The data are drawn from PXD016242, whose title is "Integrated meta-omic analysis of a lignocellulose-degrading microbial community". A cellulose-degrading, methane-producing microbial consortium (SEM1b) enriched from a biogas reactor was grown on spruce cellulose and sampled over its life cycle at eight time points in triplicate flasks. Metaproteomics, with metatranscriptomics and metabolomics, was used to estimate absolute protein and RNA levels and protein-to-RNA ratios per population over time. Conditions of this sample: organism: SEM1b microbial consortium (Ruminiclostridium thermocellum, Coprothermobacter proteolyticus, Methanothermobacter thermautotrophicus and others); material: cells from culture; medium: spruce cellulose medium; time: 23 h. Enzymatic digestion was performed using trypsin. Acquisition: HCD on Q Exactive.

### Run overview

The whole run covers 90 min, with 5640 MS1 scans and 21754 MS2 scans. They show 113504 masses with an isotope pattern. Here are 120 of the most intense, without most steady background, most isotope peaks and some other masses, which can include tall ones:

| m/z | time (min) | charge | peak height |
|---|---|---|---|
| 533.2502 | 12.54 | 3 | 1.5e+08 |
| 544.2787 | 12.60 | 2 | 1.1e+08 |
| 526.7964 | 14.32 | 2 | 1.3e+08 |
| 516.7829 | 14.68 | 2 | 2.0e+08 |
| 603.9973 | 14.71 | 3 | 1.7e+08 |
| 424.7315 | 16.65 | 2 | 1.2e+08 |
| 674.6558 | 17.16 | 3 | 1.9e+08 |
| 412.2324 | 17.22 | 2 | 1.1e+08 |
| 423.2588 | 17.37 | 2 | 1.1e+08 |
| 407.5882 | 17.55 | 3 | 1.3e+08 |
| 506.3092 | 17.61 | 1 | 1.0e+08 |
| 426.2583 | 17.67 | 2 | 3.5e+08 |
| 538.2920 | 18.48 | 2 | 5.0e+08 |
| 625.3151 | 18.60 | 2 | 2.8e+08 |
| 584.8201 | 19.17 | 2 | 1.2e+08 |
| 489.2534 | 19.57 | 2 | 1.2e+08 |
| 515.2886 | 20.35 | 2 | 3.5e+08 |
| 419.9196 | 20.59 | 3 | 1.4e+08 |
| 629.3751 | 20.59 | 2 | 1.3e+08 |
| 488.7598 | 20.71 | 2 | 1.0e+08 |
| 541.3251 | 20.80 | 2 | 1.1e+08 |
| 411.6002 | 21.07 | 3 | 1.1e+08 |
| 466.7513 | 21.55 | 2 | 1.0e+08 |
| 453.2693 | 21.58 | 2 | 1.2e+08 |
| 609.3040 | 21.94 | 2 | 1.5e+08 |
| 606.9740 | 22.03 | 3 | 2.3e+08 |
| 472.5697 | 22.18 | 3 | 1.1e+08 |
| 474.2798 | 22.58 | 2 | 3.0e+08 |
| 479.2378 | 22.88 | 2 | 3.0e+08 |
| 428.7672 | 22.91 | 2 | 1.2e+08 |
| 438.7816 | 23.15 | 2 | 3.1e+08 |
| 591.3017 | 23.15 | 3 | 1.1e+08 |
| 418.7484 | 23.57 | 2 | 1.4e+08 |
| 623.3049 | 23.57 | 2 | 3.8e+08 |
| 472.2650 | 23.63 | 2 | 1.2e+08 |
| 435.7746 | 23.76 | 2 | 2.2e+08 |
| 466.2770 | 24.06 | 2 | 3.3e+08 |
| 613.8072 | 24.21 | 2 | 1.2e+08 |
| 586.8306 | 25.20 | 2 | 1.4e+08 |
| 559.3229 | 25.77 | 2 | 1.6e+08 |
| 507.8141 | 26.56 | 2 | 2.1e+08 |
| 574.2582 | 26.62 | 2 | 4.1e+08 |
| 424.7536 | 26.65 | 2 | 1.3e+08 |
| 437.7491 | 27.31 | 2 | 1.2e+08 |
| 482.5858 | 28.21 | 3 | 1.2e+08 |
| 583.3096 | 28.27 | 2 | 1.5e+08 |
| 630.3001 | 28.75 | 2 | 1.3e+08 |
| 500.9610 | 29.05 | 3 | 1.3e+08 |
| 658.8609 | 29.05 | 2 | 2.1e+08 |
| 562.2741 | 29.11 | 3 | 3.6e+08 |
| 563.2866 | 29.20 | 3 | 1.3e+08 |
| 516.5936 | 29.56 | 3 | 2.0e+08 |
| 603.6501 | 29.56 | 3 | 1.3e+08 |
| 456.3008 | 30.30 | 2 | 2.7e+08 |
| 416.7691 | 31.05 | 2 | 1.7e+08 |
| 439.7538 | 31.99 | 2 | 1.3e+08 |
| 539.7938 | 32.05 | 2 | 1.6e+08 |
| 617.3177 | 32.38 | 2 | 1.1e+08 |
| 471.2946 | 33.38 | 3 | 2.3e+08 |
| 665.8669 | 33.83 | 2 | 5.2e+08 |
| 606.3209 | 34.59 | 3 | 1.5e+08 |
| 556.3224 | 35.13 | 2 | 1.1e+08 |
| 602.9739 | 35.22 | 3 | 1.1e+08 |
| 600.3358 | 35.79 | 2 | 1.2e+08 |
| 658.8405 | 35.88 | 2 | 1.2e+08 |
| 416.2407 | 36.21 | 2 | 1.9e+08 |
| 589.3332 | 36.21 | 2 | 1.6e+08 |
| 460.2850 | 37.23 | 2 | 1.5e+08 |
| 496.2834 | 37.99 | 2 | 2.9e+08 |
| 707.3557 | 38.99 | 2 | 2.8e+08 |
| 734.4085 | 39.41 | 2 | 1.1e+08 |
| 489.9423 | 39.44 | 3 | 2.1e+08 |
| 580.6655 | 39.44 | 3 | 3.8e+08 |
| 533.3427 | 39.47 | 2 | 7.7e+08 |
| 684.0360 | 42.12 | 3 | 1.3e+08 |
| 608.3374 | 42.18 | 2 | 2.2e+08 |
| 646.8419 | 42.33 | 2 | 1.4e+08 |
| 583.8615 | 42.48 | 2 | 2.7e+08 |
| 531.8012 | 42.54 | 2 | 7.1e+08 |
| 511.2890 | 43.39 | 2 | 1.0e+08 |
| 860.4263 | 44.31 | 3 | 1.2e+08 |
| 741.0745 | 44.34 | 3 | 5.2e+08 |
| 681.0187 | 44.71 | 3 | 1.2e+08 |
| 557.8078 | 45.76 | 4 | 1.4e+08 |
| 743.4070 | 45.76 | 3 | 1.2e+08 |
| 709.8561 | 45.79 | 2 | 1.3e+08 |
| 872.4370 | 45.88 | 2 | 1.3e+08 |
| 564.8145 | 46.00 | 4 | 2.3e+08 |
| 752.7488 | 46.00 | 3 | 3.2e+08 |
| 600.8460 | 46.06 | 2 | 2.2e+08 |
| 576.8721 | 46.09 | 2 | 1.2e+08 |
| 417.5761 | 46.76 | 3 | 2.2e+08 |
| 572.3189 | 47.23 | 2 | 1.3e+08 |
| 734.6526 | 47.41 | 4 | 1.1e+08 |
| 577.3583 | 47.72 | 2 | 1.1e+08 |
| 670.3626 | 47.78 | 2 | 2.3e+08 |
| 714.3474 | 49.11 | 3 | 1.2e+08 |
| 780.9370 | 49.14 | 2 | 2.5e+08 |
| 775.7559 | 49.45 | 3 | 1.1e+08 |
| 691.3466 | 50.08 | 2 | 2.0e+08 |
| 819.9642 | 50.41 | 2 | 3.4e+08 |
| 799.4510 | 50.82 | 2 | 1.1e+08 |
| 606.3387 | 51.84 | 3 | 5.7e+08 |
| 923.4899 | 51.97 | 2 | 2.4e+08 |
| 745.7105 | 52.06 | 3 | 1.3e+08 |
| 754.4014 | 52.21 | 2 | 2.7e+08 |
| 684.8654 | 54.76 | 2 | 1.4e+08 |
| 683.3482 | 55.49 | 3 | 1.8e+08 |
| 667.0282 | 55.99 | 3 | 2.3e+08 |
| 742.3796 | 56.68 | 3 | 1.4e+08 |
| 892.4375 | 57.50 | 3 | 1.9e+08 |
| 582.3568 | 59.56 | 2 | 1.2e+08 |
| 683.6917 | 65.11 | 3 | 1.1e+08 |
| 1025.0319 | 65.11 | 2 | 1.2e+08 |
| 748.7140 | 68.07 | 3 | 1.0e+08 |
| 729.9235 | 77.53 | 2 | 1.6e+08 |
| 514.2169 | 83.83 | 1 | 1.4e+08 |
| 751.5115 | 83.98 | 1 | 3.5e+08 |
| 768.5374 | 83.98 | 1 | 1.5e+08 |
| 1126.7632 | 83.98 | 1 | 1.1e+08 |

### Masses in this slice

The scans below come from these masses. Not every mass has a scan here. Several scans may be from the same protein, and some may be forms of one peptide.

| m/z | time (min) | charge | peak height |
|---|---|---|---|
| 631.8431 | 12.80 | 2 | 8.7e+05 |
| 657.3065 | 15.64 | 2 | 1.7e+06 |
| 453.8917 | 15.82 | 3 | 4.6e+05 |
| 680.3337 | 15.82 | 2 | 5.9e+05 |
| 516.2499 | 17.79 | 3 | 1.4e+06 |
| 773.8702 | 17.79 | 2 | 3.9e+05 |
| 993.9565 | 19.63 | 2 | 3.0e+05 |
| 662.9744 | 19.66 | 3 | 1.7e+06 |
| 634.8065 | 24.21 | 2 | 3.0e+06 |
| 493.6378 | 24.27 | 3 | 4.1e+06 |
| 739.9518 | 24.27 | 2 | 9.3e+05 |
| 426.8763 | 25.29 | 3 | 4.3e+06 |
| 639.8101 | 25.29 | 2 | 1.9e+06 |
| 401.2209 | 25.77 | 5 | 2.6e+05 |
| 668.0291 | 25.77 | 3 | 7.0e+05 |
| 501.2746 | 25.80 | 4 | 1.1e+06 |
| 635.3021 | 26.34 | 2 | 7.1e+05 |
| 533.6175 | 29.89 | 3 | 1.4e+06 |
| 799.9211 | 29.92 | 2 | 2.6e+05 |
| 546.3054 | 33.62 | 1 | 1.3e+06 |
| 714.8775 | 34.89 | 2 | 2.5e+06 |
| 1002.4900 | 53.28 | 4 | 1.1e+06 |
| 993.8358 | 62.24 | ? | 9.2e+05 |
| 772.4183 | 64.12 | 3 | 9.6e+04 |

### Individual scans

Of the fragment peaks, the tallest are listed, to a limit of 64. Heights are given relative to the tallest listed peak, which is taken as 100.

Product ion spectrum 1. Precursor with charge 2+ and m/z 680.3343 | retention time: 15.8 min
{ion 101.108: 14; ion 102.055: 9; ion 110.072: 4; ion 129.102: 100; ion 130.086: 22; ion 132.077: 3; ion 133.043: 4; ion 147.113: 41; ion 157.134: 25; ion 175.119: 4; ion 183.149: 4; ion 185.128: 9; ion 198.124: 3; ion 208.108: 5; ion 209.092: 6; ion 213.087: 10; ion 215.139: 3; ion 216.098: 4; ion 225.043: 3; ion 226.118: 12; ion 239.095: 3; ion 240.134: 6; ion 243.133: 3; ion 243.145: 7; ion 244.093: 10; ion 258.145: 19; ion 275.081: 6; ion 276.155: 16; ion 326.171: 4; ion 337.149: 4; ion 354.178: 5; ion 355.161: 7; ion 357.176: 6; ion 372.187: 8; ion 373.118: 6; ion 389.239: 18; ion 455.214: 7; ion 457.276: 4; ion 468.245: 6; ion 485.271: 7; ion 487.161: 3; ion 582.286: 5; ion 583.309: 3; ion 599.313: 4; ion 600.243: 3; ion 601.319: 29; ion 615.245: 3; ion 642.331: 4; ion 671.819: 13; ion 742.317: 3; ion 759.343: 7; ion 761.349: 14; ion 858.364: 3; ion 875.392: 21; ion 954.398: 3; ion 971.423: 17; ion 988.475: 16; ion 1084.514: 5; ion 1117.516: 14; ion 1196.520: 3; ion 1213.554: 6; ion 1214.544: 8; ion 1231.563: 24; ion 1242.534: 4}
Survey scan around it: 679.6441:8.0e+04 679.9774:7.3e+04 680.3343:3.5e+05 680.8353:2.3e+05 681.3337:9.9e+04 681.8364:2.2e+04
Leading candidate: KNEINC[Carbamidomethyl]PDLEK (99%)
Source protein: Chorismate synthase (aroC, A3DDD8, Acetivibrio thermocellus)
Interpreted peaks: 101.108 (a1) | 102.055 (E immonium) | 129.102 (y1-H2O) | 130.086 (y1-NH3) | 133.043 (C(cam) immonium) | 147.113 (y1) | 213.087 (int PD) | 215.139 (int EI-CO) | 216.098 (int NE-CO) | 226.118 (b2-NH3) | 243.133 (int EI) | 243.145 (b2) | 244.093 (int NE) | 258.145 (y2-H2O) | 275.081 (int NC[Carbamidomethyl]) | 276.155 (y2) | 326.171 (int PDL) | 354.178 (b3-H2O) | 355.161 (b3-NH3) | 357.176 (int NEI) | 372.187 (b3) | 373.118 (int C[Carbamidomethyl]PD) | 389.239 (y3) | 455.214 (int PDLE) | 457.276 (a4) | 468.245 (b4-NH3) | 485.271 (b4) | 487.161 (int NC[Carbamidomethyl]PD) | 582.286 (b5-NH3) | 583.309 (y5-H2O) | 599.313 (b5) | 601.319 (y5) | 671.819 (parent-NH3 2+) | 742.317 (b6-NH3) | 759.343 (b6) | 761.349 (y6) | 858.364 (y7-NH3) | 875.392 (y7) | 954.398 (b8-NH3) | 971.423 (b8) | 988.475 (y8) | 1084.514 (b9) | 1117.516 (y9) | 1196.520 (b10-NH3) | 1213.554 (b10) | 1214.544 (y10-NH3) | 1231.563 (y10)

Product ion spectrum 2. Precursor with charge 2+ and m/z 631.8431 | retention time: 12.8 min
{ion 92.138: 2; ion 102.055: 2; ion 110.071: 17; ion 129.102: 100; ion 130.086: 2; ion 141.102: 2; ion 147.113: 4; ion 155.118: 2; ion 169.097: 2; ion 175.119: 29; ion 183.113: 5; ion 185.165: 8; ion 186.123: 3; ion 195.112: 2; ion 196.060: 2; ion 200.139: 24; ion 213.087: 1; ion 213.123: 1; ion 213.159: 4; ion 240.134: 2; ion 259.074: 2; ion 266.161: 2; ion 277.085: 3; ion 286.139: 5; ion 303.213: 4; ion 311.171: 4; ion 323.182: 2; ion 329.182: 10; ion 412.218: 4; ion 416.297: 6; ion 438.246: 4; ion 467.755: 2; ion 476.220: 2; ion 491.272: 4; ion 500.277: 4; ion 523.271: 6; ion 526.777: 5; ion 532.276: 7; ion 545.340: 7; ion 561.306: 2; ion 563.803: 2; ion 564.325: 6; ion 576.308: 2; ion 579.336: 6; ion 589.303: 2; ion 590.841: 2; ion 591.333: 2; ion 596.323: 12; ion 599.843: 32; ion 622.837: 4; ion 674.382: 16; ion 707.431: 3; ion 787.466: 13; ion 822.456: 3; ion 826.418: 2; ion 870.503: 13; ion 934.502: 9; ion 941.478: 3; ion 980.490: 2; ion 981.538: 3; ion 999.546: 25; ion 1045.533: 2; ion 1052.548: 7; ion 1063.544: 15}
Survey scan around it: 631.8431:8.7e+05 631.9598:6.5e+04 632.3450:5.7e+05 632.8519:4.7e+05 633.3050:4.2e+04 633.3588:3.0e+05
Leading candidate: AKEM[Oxidation]IEELKR (99%)
Source protein: Chorismate synthase (aroC, A3DDD8, Acetivibrio thermocellus)
Interpreted peaks: 102.055 (E immonium) | 175.119 (y1) | 183.113 (b2-NH3) | 200.139 (b2) | 303.213 (y2) | 311.171 (b3-H2O) | 329.182 (b3) | 412.218 (b4-CH4SO) | 416.297 (y3) | 467.755 (y7 2+) | 476.220 (b4) | 500.277 (y8-CH4SO 2+) | 523.271 (y8-H2O 2+) | 532.276 (y8 2+) | 545.340 (y4) | 561.306 (a5) | 564.325 (y9-CH4SO 2+) | 589.303 (b5) | 596.323 (y9 2+) | 599.843 (parent-CH4SO 2+) | 622.837 (parent-H2O 2+) | 674.382 (y5) | 787.466 (y6) | 870.503 (y7-CH4SO) | 934.502 (y7) | 999.546 (y8-CH4SO) | 1045.533 (y8-H2O) | 1063.544 (y8)

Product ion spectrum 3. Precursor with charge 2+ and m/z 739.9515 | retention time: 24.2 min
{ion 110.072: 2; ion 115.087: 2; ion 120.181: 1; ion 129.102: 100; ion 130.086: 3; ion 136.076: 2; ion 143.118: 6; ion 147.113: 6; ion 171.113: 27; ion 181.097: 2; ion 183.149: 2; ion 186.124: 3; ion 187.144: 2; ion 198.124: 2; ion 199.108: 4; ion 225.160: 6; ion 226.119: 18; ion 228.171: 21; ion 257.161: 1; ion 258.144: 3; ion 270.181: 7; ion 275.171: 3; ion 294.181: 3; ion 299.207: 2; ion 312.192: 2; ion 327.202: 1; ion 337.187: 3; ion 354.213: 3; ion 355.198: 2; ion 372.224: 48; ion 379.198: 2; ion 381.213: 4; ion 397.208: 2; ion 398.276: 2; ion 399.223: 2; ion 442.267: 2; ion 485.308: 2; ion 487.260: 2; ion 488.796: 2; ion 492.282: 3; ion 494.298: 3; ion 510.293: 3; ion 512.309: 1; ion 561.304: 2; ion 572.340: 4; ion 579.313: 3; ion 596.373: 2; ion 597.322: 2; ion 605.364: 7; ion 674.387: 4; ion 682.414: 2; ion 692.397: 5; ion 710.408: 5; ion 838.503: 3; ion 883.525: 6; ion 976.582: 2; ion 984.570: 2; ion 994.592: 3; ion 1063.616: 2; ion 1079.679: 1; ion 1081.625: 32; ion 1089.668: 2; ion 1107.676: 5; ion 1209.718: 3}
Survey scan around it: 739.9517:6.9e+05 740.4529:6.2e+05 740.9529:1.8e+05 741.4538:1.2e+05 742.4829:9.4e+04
Leading candidate: VAVKPTPTISIPQK (99%)
Source protein: Chorismate synthase (aroC, A3DDD8, Acetivibrio thermocellus)
Interpreted peaks: 129.102 (y1-H2O) | 130.086 (y1-NH3) | 143.118 (a2) | 147.113 (y1) | 171.113 (b2) | 181.097 (int PT-H2O) | 198.124 (int PQ-CO) | 199.108 (int PT) | 226.119 (int PQ) | 228.171 (int VK) | 257.161 (y2-H2O) | 258.144 (y2-NH3) | 270.181 (b3) | 275.171 (y2) | 294.181 (int PTI-H2O) | 299.207 (int AVK) | 312.192 (int PTI) | 327.202 (int KPT) | 354.213 (y3-H2O) | 355.198 (y3-NH3) | 372.224 (y3) | 397.208 (int PTPT) | 398.276 (b4) | 399.223 (int PTIS) | 442.267 (y8 2+) | 485.308 (y4) | 488.796 (b10-H2O 2+) | 510.293 (int PTPTI) | 512.309 (int PTISI) | 572.340 (y5) | 596.373 (b6) | 597.322 (int PTPTIS) | 605.364 (y11 2+) | 883.525 (y8) | 976.582 (b10-H2O) | 984.570 (y9) | 994.592 (b10) | 1063.616 (y10-H2O) | 1079.679 (a11) | 1081.625 (y10) | 1089.668 (b11-H2O) | 1107.676 (b11) | 1209.718 (y11)

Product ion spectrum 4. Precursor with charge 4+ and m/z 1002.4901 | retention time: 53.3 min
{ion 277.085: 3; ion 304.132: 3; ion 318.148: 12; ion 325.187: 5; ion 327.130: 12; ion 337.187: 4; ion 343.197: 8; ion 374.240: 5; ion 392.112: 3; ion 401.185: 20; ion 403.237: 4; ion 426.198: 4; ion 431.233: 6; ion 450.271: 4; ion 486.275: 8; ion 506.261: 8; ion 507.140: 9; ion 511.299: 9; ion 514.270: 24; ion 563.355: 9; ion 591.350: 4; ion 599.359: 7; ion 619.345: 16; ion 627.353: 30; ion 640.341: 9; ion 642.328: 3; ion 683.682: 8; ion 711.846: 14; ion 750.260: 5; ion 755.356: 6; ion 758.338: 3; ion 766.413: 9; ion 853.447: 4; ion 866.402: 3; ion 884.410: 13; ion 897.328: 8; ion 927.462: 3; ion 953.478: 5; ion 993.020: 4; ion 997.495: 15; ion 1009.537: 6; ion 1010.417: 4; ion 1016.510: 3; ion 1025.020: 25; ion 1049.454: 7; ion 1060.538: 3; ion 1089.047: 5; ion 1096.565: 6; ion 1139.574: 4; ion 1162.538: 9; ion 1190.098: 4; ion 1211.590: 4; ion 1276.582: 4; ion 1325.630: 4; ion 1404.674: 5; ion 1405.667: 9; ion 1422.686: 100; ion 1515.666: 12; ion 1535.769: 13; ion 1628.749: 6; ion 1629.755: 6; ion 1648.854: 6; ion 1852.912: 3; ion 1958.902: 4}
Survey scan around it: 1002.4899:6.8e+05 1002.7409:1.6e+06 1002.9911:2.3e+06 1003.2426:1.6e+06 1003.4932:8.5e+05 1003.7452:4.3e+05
Leading candidate: DKVYIFSGVM[Oxidation]EDDITTGAPVGM[Oxidation]IIPNDVIEDEHINK (99%)
Source protein: Chorismate synthase (aroC, A3DDD8, Acetivibrio thermocellus)
Interpreted peaks: 277.085 (int M[Oxidation]E) | 304.132 (int GVM[Oxidation]) | 318.148 (int GM[Oxidation]I) | 325.187 (b3-H2O) | 327.130 (int PND) | 343.197 (b3) | 374.240 (y3) | 392.112 (int M[Oxidation]ED) | 401.185 (int PVGM[Oxidation]) | 426.198 (int PNDV) | 431.233 (int GM[Oxidation]II) | 506.261 (b4) | 507.140 (int M[Oxidation]EDD) | 511.299 (y4) | 514.270 (int PVGM[Oxidation]I) | 591.350 (a5) | 619.345 (b5) | 627.353 (int PVGM[Oxidation]II) | 640.341 (y5) | 683.682 (y18 3+) | 711.846 (y12 2+) | 758.338 (b13 2+) | 766.413 (b6) | 853.447 (b7) | 866.402 (y7-H2O) | 884.410 (y7) | 993.020 (y18-CH4SO 2+) | 997.495 (y8) | 1009.537 (b9) | 1016.510 (y18-NH3 2+) | 1025.020 (y18 2+) | 1060.538 (y19 2+) | 1089.047 (y20 2+) | 1096.565 (y9) | 1139.574 (y21 2+) | 1190.098 (y22 2+) | 1211.590 (y10) | 1325.630 (y11) | 1404.674 (y12-H2O) | 1405.667 (y12-NH3) | 1422.686 (y12) | 1515.666 (b13) | 1535.769 (y13) | 1628.749 (b14) | 1629.755 (b14 13C) | 1648.854 (y14) | 1852.912 (y16) | 1958.902 (b18)

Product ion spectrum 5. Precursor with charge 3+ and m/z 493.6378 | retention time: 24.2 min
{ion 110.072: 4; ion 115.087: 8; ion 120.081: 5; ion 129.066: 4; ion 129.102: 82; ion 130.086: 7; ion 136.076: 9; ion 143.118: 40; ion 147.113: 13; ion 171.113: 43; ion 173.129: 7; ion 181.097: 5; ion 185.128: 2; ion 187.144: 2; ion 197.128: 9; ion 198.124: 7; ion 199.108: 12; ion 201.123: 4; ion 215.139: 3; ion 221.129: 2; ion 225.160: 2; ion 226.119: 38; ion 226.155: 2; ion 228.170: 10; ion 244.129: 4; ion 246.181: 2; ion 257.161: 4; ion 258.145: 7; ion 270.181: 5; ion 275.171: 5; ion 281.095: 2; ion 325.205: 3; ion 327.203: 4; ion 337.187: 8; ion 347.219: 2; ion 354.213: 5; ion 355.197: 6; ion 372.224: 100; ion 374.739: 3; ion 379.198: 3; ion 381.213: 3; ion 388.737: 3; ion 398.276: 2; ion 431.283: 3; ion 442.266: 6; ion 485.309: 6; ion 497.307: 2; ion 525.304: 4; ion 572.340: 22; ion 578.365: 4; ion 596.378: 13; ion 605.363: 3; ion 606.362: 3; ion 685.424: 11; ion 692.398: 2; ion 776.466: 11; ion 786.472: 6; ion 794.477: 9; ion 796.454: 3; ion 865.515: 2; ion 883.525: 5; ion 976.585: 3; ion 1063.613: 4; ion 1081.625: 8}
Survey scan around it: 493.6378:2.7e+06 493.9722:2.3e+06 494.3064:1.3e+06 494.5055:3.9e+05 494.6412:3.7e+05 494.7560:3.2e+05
The same neutral mass as scan 3, at another charge and at about the same time. The peaks in common include scan 3's y2, y3, y4, y5, y8, y8 2+, y10 and y11 2+.
Leading candidate: VAVKPTPTISIPQK (99%)
Source protein: Chorismate synthase (aroC, A3DDD8, Acetivibrio thermocellus)
Interpreted peaks: 129.102 (y1-H2O) | 130.086 (y1-NH3) | 143.118 (a2) | 147.113 (y1) | 171.113 (b2) | 173.129 (int IS-CO) | 181.097 (int PT-H2O) | 187.144 (int TI-CO) | 197.128 (int TI-H2O) | 198.124 (int PQ-CO) | 199.108 (int PT) | 201.123 (int IS) | 215.139 (int TI) | 226.119 (int PQ) | 226.155 (int KP) | 228.170 (int VK) | 257.161 (y2-H2O) | 258.145 (y2-NH3) | 270.181 (b3) | 275.171 (y2) | 327.203 (int KPT) | 347.219 (b7 2+) | 354.213 (y3-H2O) | 355.197 (y3-NH3) | 372.224 (y3) | 388.737 (b8-H2O 2+) | 398.276 (b4) | 442.266 (y8 2+) | 485.309 (y4) | 572.340 (y5) | 578.365 (b6-H2O) | 596.378 (b6) | 605.363 (y11 2+) | 685.424 (y6) | 776.466 (b8-H2O) | 786.472 (y7) | 794.477 (b8) | 865.515 (y8-H2O) | 883.525 (y8) | 976.585 (b10-H2O) | 1063.613 (y10-H2O) | 1081.625 (y10)

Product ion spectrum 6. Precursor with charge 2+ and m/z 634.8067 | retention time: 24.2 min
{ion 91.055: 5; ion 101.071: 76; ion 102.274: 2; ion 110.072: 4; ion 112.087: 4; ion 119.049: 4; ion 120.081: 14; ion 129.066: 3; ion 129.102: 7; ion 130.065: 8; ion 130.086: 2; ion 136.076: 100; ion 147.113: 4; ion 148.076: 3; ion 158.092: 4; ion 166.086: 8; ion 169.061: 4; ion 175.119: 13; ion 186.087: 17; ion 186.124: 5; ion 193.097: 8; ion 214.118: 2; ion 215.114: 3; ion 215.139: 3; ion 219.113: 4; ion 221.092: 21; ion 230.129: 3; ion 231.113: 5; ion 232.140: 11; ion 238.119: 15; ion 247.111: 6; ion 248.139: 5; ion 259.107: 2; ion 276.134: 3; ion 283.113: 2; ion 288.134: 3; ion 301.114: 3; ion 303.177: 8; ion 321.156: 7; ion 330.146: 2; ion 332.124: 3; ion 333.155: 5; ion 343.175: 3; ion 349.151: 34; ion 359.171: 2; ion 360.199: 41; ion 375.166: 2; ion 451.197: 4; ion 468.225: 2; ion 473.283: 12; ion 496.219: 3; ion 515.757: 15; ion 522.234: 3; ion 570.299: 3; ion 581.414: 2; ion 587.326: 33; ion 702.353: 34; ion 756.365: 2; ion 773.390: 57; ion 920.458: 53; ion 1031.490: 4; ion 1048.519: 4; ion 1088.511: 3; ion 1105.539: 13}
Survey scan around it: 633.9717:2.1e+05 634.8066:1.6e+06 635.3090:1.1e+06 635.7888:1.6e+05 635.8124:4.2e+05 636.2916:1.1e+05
Leading candidate: YGQFADNIGAGR (99%)
Source protein: Chorismate synthase (aroC, A3DDD8, Acetivibrio thermocellus)
Interpreted peaks: 101.071 (Q immonium) | 112.087 (R-NH3 immonium) | 120.081 (F immonium) | 129.066 (int GA) | 136.076 (Y immonium) | 158.092 (y1-NH3) | 175.119 (y1) | 186.087 (int GQ) | 193.097 (a2) | 215.114 (y2-NH3) | 219.113 (int FA) | 221.092 (b2) | 232.140 (y2) | 248.139 (int QF-CO) | 276.134 (int QF) | 301.114 (int ADN) | 303.177 (y3) | 321.156 (a3) | 332.124 (b3-NH3) | 333.155 (int GQF) | 343.175 (y4-NH3) | 349.151 (b3) | 360.199 (y4) | 468.225 (a4) | 473.283 (y5) | 496.219 (b4) | 515.757 (y10-H2O 2+) | 570.299 (y6-NH3) | 587.326 (y6) | 702.353 (y7) | 756.365 (y8-NH3) | 773.390 (y8) | 920.458 (y9) | 1031.490 (y10-NH3) | 1048.519 (y10) | 1088.511 (y11-NH3) | 1105.539 (y11)

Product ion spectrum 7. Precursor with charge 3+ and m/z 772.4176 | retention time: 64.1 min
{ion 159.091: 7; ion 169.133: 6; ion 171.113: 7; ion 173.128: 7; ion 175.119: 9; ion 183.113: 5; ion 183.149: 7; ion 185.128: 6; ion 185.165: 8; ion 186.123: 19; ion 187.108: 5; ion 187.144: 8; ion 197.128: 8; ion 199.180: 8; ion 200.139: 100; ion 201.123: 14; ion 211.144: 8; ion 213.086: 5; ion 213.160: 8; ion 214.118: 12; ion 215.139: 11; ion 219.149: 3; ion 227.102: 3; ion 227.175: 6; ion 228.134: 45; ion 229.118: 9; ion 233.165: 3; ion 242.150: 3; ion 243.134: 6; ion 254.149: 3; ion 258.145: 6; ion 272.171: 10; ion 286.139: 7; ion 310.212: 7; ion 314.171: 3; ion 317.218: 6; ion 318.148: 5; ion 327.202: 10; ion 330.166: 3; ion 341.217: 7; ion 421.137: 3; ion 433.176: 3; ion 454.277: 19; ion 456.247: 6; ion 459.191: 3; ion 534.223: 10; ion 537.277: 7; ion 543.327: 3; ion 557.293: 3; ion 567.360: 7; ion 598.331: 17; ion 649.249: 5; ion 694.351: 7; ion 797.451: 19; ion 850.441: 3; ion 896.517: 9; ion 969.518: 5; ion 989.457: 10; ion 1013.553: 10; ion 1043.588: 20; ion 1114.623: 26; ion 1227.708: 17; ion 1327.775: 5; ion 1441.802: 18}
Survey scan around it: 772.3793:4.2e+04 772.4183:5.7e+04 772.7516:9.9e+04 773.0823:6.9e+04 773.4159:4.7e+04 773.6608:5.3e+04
Leading candidate: [Carbamidomethyl]-AVLDTM[Oxidation]GIDVIAFVTEIHGIK (70%) / another sequence or form (30%)
Source protein: Chorismate synthase (aroC, A3DDD8, Acetivibrio thermocellus), if the peptide is right
Interpreted peaks: 171.113 (int GI) | 173.128 (int VT-CO) | 183.113 (int VT-H2O) | 185.128 (int IA) | 185.165 (int VL-CO) | 200.139 (a2) | 201.123 (int VT) | 213.160 (int VL) | 215.139 (int EI-CO) | 228.134 (b2) | 229.118 (int LD) | 243.134 (int EI) | 286.139 (int GID) | 317.218 (y3) | 318.148 (int M[Oxidation]GI) | 330.166 (int LDT) | 341.217 (b3) | 421.137 (int DTM[Oxidation]G) | 433.176 (int M[Oxidation]GID) | 454.277 (y4) | 456.247 (b4) | 557.293 (b5) | 567.360 (y5) | 797.451 (y7) | 896.517 (y8) | 989.457 (b9) | 1043.588 (y9) | 1114.623 (y10) | 1227.708 (y11) | 1441.802 (y13)

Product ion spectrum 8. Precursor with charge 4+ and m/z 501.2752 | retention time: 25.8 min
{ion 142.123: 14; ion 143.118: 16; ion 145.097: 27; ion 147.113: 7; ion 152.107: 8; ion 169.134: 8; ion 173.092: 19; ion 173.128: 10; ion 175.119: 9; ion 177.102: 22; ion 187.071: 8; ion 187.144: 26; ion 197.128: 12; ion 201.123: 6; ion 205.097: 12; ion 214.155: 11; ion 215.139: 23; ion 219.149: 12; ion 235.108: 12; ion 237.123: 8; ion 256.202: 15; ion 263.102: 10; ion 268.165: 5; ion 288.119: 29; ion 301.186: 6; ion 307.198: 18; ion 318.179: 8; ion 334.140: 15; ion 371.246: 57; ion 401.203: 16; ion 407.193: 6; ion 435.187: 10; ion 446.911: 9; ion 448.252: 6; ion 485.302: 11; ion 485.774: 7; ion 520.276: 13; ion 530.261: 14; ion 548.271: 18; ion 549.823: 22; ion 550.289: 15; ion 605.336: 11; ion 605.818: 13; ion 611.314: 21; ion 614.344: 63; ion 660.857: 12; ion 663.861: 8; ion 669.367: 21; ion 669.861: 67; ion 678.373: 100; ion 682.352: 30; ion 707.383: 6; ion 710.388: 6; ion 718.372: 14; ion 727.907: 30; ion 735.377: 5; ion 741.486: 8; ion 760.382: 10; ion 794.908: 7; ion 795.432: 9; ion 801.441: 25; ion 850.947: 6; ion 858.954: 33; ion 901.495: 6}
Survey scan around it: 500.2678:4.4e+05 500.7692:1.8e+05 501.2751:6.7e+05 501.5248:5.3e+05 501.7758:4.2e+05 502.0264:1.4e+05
Leading candidate: LTADFVQEELDKRRPGK (99%)
Source protein: Chorismate synthase (aroC, A3DDD8, Acetivibrio thermocellus)
Interpreted peaks: 145.097 (int TA-CO) | 147.113 (y1) | 173.092 (int TA) | 187.071 (int AD) | 187.144 (a2) | 197.128 (b2-H2O) | 215.139 (b2) | 235.108 (int DF-CO) | 263.102 (int DF) | 268.165 (b3-H2O) | 288.119 (int TAD) | 301.186 (y3) | 307.198 (y5 2+) | 334.140 (int ADF) | 371.246 (y6 2+) | 401.203 (b4) | 435.187 (int TADF) | 485.302 (y8 2+) | 520.276 (a5) | 530.261 (b5-H2O) | 548.271 (b5) | 549.823 (y9 2+) | 605.336 (y10-H2O 2+) | 614.344 (y10 2+) | 669.367 (y11-H2O 2+) | 669.861 (y11-NH3 2+) | 678.373 (y11 2+) | 727.907 (y12 2+) | 741.486 (y6) | 801.441 (y13 2+) | 858.954 (y14 2+)

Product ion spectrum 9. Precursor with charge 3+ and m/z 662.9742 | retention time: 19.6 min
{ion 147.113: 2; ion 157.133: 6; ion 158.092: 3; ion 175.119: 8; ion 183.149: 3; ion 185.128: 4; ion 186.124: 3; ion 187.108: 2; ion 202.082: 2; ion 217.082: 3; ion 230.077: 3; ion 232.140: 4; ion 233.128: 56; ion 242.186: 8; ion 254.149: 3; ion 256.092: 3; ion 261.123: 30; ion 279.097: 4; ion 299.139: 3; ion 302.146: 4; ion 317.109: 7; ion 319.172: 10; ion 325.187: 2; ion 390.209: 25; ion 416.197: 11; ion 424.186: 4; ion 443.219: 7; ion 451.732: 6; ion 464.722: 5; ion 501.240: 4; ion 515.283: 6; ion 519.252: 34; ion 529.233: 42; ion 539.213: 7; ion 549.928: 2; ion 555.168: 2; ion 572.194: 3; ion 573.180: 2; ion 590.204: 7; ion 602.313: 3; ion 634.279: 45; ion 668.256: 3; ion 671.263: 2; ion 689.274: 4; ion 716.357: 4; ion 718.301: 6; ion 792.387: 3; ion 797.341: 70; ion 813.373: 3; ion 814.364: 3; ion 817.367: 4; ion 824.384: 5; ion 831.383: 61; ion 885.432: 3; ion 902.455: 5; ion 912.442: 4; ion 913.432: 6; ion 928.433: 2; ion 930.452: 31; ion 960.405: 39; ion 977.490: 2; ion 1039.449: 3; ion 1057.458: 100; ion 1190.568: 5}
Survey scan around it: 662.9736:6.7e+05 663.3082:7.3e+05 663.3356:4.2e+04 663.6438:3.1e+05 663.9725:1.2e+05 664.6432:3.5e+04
Leading candidate: LKGSESNDVPYYDEASGR (99%)
Source protein: Chorismate synthase (aroC, A3DDD8, Acetivibrio thermocellus)
Interpreted peaks: 158.092 (y1-NH3) | 175.119 (y1) | 186.124 (int KG) | 202.082 (int SN) | 217.082 (int SE) | 230.077 (int ND) | 232.140 (y2) | 233.128 (int PY-CO) | 242.186 (b2) | 261.123 (int PY) | 279.097 (int YD) | 302.146 (y3-NH3) | 317.109 (int SND) | 319.172 (y3) | 390.209 (y4) | 416.197 (b8 2+) | 424.186 (int PYY) | 501.240 (y5-H2O) | 515.283 (b5) | 519.252 (y5) | 529.233 (y9 2+) | 539.213 (int PYYD) | 602.313 (b6) | 634.279 (y6) | 668.256 (int PYYDE) | 716.357 (b7) | 797.341 (y7) | 813.373 (b8-H2O) | 814.364 (b8-NH3) | 831.383 (b8) | 902.455 (a9) | 912.442 (b9-H2O) | 913.432 (b9-NH3) | 930.452 (b9) | 960.405 (y8) | 1039.449 (y9-H2O) | 1057.458 (y9) | 1190.568 (b11)

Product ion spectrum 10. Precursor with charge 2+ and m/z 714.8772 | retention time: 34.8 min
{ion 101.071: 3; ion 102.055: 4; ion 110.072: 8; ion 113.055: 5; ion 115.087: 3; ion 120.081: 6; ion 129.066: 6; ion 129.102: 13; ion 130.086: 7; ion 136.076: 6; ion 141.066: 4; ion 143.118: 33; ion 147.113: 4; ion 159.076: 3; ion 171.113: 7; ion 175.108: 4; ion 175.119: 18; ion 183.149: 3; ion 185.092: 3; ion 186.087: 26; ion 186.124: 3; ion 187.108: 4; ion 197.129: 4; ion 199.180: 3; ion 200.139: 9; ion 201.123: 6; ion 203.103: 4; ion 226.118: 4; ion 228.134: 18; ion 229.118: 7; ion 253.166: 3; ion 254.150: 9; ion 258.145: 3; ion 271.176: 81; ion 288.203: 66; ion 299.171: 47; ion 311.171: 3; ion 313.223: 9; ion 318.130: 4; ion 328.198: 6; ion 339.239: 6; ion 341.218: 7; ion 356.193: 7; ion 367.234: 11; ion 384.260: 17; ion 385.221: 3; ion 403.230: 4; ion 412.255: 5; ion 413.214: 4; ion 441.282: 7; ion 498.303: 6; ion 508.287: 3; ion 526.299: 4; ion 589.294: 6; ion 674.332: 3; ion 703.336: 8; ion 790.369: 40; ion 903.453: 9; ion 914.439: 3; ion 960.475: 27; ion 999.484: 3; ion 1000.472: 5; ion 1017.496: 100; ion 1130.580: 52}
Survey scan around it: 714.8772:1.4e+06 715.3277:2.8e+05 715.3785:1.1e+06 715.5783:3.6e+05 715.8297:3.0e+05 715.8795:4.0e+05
Leading candidate: AGGILGGISNGEDIR (99%)
Source protein: Chorismate synthase (aroC, A3DDD8, Acetivibrio thermocellus)
Interpreted peaks: 101.071 (a2) | 102.055 (E immonium) | 129.066 (b2) | 143.118 (int GI-CO) | 171.113 (int GI) | 175.119 (y1) | 186.087 (b3) | 201.123 (int IS) | 228.134 (int GGI) | 229.118 (int DI) | 258.145 (int GIS) | 271.176 (y2-NH3) | 288.203 (y2) | 299.171 (b4) | 341.218 (int GGIL) | 384.260 (a5) | 385.221 (y3-H2O) | 403.230 (y3) | 412.255 (b5) | 498.303 (a7) | 508.287 (b7-H2O) | 526.299 (b7) | 589.294 (y5) | 703.336 (y6) | 790.369 (y7) | 903.453 (y8) | 960.475 (y9) | 999.484 (y10-H2O) | 1000.472 (y10-NH3) | 1017.496 (y10) | 1130.580 (y11)

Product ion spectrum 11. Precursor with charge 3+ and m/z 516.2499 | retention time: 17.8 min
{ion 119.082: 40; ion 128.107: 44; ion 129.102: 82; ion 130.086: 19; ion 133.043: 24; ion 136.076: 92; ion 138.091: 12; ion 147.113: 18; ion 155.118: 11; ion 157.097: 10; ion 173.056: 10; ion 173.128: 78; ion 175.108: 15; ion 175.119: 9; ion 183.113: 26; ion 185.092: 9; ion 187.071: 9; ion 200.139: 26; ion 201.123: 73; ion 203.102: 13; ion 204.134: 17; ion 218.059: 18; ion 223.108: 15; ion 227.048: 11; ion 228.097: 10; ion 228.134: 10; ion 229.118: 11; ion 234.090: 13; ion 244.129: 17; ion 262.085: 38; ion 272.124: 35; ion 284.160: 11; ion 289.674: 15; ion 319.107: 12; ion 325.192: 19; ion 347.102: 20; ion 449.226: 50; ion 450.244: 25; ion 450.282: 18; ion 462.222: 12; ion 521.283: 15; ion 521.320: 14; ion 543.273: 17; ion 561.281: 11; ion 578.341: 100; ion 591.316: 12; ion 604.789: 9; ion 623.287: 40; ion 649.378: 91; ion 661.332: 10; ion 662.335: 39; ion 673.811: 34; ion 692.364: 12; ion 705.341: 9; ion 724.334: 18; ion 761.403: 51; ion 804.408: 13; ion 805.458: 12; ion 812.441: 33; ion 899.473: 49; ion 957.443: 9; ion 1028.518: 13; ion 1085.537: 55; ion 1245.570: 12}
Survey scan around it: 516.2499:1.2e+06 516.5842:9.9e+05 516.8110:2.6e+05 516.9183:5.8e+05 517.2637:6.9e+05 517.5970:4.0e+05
Leading candidate: VTTC[Carbamidomethyl]GESYAGAFRK (99%)
Source protein: Chorismate synthase (aroC, A3DDD8, Acetivibrio thermocellus)
Interpreted peaks: 129.102 (y1-H2O) | 130.086 (y1-NH3) | 133.043 (C(cam) immonium) | 136.076 (Y immonium) | 147.113 (y1) | 173.128 (a2) | 175.108 (int TT-CO) | 183.113 (b2-H2O) | 185.092 (int TT-H2O) | 187.071 (int GE) | 201.123 (b2) | 203.102 (int TT) | 218.059 (int C[Carbamidomethyl]G) | 234.090 (int TC[Carbamidomethyl]-CO) | 262.085 (int TC[Carbamidomethyl]) | 284.160 (b3-H2O) | 289.674 (y5 2+) | 319.107 (int TC[Carbamidomethyl]G) | 325.192 (y6 2+) | 347.102 (int C[Carbamidomethyl]GE) | 450.244 (y8 2+) | 450.282 (y3) | 521.320 (y4) | 543.273 (y10 2+) | 578.341 (y5) | 623.287 (y11 2+) | 649.378 (y6) | 673.811 (y12 2+) | 724.334 (y13 2+) | 812.441 (y7) | 899.473 (y8) | 1028.518 (y9) | 1085.537 (y10) | 1245.570 (y11)

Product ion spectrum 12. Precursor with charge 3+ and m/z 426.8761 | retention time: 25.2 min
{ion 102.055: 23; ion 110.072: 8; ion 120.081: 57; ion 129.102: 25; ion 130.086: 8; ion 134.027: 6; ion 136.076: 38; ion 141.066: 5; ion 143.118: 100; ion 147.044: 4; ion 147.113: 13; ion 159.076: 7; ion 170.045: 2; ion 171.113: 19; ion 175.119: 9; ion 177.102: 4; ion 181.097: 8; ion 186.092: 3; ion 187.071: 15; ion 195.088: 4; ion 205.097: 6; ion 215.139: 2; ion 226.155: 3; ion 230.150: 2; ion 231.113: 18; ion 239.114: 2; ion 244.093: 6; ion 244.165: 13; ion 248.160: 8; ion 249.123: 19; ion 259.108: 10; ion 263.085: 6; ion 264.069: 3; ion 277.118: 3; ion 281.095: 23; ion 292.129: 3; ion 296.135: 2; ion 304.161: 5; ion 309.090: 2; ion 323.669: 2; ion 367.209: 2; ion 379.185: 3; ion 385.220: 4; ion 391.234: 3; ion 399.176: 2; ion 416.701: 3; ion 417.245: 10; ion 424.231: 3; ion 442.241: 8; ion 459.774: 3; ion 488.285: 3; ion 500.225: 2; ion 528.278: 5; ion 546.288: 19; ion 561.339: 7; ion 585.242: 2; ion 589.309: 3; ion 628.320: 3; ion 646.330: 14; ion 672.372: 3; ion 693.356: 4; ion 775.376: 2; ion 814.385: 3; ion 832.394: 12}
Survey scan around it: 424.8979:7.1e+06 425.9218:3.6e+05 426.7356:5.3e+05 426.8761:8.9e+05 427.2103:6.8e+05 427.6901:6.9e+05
Leading candidate: GIEFGEGFGHTK (99%)
Source protein: Chorismate synthase (aroC, A3DDD8, Acetivibrio thermocellus)
Interpreted peaks: 102.055 (E immonium) | 110.072 (H immonium) | 120.081 (F immonium) | 129.102 (y1-H2O) | 130.086 (y1-NH3) | 143.118 (a2) | 147.113 (y1) | 159.076 (int GE-CO) | 171.113 (b2) | 177.102 (int FG-CO) | 187.071 (int GE) | 195.088 (int GH) | 205.097 (int FG) | 230.150 (y2-H2O) | 239.114 (int HT) | 244.093 (int GEG) | 248.160 (y2) | 249.123 (int EF-CO) | 259.108 (int EF-H2O) | 277.118 (int EF) | 296.135 (int GHT) | 323.669 (y6 2+) | 367.209 (y3-H2O) | 379.185 (y7-H2O 2+) | 385.220 (y3) | 399.176 (int GFGH) | 416.701 (y8 2+) | 424.231 (y4-H2O) | 442.241 (y4) | 589.309 (y5) | 628.320 (y6-H2O) | 646.330 (y6) | 775.376 (y7) | 814.385 (y8-H2O) | 832.394 (y8)

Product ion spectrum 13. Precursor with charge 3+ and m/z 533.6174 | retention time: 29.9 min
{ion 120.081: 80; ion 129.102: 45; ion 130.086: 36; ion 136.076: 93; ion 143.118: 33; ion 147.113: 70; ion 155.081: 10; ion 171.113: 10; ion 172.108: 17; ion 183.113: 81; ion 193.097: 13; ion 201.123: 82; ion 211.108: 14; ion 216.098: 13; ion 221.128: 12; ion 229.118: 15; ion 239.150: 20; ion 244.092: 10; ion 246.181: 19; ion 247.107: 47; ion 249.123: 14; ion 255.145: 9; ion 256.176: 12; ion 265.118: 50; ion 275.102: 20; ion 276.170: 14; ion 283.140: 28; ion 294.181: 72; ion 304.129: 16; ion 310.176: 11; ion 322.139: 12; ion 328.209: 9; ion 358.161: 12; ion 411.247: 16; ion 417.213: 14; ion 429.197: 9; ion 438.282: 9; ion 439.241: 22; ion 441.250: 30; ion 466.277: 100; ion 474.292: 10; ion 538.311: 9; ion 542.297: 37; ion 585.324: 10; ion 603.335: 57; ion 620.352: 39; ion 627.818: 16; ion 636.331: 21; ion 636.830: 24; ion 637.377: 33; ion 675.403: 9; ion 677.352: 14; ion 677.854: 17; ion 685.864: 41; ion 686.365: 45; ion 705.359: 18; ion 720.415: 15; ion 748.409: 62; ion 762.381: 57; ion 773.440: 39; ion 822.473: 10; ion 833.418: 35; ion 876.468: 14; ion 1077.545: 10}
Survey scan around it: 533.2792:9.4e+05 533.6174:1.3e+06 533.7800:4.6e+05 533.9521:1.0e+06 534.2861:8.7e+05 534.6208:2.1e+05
Leading candidate: EVVRPGQAGYTFFK (99%)
Source protein: Chorismate synthase (aroC, A3DDD8, Acetivibrio thermocellus)
Interpreted peaks: 120.081 (F immonium) | 129.102 (y1-H2O) | 130.086 (y1-NH3) | 136.076 (Y immonium) | 147.113 (y1) | 155.081 (int PG) | 201.123 (a2) | 211.108 (b2-H2O) | 221.128 (y3 2+) | 229.118 (b2) | 247.107 (int YT-H2O) | 249.123 (int TF) | 256.176 (int VR) | 265.118 (int YT) | 276.170 (y2-H2O) | 283.140 (int PGQ) | 294.181 (y2) | 304.129 (int GYT-H2O) | 310.176 (b3-H2O) | 322.139 (int GYT) | 417.213 (y7 2+) | 439.241 (int RPGQ) | 441.250 (y3) | 466.277 (b4-H2O) | 542.297 (y4) | 620.352 (b6-H2O) | 627.818 (y11-NH3 2+) | 636.331 (y11 2+) | 636.830 (y11 2+ 13C) | 677.352 (y12-NH3 2+) | 677.854 (y12-NH3 2+ 13C) | 685.864 (y12 2+) | 686.365 (y12 2+ 13C) | 705.359 (y5) | 748.409 (b7-H2O) | 762.381 (y6) | 833.418 (y7) | 876.468 (b9-H2O)

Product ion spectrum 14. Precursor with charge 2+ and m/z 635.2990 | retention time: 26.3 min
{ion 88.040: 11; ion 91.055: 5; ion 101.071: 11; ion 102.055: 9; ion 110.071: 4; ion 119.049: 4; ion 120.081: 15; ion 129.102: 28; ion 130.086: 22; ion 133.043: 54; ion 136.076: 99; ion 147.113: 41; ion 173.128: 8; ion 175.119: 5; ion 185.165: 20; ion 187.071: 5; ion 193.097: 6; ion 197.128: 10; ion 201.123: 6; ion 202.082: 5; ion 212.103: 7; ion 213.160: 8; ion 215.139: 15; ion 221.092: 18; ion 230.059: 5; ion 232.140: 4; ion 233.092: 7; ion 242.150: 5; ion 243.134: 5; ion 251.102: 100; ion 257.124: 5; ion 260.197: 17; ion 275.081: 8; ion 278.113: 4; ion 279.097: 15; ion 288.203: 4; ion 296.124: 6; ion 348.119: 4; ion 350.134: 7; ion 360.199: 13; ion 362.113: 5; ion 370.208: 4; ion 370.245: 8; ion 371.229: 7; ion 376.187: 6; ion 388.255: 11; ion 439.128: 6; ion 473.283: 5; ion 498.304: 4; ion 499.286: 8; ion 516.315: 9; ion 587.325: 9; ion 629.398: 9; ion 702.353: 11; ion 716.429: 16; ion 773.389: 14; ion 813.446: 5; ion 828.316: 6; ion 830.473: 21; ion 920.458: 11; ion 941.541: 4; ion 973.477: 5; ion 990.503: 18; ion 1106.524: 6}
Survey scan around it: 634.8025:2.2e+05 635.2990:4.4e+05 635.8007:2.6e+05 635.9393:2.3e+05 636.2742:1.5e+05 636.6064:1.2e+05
Relative to scan 6, this peptide measures about 0.98 Da heavier. The peaks in common include that scan's y1, y2, y4, y5, y6, y7, y8 and y9. Shifted by that mass: scan 6's b3 to 350.134, y11 to 1106.524.
Leading candidate: YGQ[Deamidated]FADNIGAGR (99%)
Source protein: Chorismate synthase (aroC, A3DDD8, Acetivibrio thermocellus)
Interpreted peaks: 88.040 (D immonium) | 120.081 (F immonium) | 136.076 (Y immonium) | 175.119 (y1) | 193.097 (a2) | 221.092 (b2) | 232.140 (y2) | 242.150 (int IGA) | 350.134 (b3) | 360.199 (y4) | 473.283 (y5) | 587.325 (y6) | 702.353 (y7) | 773.389 (y8) | 920.458 (y9) | 1106.524 (y11)
Another precursor seems to contribute: DYC[Carbamidomethyl]NSLQQLK/2 at m/z 634.80, with 147.113 (y1) | 260.197 (y2) | 279.097 (b2) | 388.255 (y3) | 439.128 (b3) | 516.315 (y4) | 629.398 (y5) | 716.429 (y6) | 830.473 (y7) | 990.503 (y8)

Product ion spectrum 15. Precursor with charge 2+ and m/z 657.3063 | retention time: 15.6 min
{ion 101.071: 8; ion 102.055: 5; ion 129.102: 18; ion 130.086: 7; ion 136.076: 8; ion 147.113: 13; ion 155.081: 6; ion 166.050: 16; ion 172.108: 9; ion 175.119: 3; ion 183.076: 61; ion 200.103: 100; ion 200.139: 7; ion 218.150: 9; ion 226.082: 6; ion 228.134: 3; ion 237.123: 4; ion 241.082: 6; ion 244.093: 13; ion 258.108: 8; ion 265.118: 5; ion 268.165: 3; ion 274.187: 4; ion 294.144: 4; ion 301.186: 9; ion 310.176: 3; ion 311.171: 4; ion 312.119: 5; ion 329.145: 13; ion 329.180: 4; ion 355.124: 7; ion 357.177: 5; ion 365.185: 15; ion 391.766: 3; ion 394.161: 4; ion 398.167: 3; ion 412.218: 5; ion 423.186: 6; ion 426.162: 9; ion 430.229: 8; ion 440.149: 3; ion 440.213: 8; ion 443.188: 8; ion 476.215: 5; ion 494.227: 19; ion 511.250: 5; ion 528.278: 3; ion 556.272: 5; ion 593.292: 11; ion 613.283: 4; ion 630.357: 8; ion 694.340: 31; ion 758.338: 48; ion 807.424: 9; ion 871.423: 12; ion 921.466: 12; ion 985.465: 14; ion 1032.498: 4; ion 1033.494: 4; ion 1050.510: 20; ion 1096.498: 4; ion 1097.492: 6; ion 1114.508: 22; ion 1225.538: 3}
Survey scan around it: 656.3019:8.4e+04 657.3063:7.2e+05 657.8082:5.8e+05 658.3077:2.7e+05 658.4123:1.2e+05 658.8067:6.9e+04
Leading candidate: AQENITYEM[Oxidation]AK (99%)
Source protein: Chorismate synthase (aroC, A3DDD8, Acetivibrio thermocellus)
Interpreted peaks: 101.071 (Q immonium) | 102.055 (E immonium) | 129.102 (y1-H2O) | 130.086 (y1-NH3) | 136.076 (Y immonium) | 147.113 (y1) | 172.108 (a2) | 183.076 (b2-NH3) | 200.103 (b2) | 200.139 (y2-H2O) | 218.150 (y2) | 226.082 (int EN-H2O) | 228.134 (int NI) | 237.123 (int TY-CO) | 244.093 (int EN) | 258.108 (int QE) | 265.118 (int TY) | 301.186 (y3-CH4SO) | 311.171 (int NIT-H2O) | 312.119 (b3-NH3) | 329.145 (b3) | 329.180 (int NIT) | 357.177 (int ENI) | 365.185 (y3) | 394.161 (int TYE) | 426.162 (b4-NH3) | 430.229 (y4-CH4SO) | 440.149 (int YEM[Oxidation]) | 443.188 (b4) | 476.215 (y4-H2O) | 494.227 (y4) | 528.278 (a5) | 556.272 (b5) | 593.292 (y5-CH4SO) | 694.340 (y6-CH4SO) | 758.338 (y6) | 807.424 (y7-CH4SO) | 871.423 (y7) | 921.466 (y8-CH4SO) | 985.465 (y8) | 1050.510 (y9-CH4SO) | 1096.498 (y9-H2O) | 1114.508 (y9) | 1225.538 (y10-NH3)

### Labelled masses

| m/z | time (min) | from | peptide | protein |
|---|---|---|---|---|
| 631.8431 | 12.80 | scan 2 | AKEM[Oxidation]IEELKR | aroC |
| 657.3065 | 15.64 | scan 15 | AQENITYEM[Oxidation]AK | aroC |
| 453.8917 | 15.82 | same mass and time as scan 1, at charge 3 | KNEINC[Carbamidomethyl]PDLEK | aroC |
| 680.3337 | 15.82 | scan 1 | KNEINC[Carbamidomethyl]PDLEK | aroC |
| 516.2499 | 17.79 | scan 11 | VTTC[Carbamidomethyl]GESYAGAFRK | aroC |
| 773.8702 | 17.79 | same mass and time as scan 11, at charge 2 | VTTC[Carbamidomethyl]GESYAGAFRK | aroC |
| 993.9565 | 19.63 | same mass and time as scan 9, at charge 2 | LKGSESNDVPYYDEASGR | aroC |
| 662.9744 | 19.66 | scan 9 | LKGSESNDVPYYDEASGR | aroC |
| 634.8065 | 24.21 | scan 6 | YGQFADNIGAGR | aroC |
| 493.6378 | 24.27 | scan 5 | VAVKPTPTISIPQK | aroC |
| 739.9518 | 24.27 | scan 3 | VAVKPTPTISIPQK | aroC |
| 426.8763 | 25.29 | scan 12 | GIEFGEGFGHTK | aroC |
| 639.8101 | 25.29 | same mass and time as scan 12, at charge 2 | GIEFGEGFGHTK | aroC |
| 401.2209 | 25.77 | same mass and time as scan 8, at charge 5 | LTADFVQEELDKRRPGK | aroC |
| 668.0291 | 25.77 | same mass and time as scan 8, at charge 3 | LTADFVQEELDKRRPGK | aroC |
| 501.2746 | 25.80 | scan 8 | LTADFVQEELDKRRPGK | aroC |
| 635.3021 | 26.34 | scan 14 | YGQ[Deamidated]FADNIGAGR | aroC |
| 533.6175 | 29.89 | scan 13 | EVVRPGQAGYTFFK | aroC |
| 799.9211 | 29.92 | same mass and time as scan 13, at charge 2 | EVVRPGQAGYTFFK | aroC |
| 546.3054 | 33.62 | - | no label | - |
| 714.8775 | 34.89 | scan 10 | AGGILGGISNGEDIR | aroC |
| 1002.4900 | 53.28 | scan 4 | DKVYIFSGVM[Oxidation]EDDITTGAPVGM[Oxidation]IIPNDVIEDEHINK | aroC |
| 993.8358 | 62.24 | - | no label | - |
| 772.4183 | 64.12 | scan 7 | [Carbamidomethyl]-AVLDTM[Oxidation]GIDVIAFVTEIHGIK (uncertain) | aroC, if the peptide is right |

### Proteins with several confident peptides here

- Scans 1, 2, 3, 4, 5, 6, 8, 9, 10, 11, 12, 13, 14 and 15: 12 peptides of Chorismate synthase (aroC, A3DDD8, Acetivibrio thermocellus). These scans cover residues 12-25, 50-66, 77-112, 118-131, 133-144, 183-193, 198-218, 265-294, 302-316 and 319-332 of its 394 residues. Scan 7 may belong here too.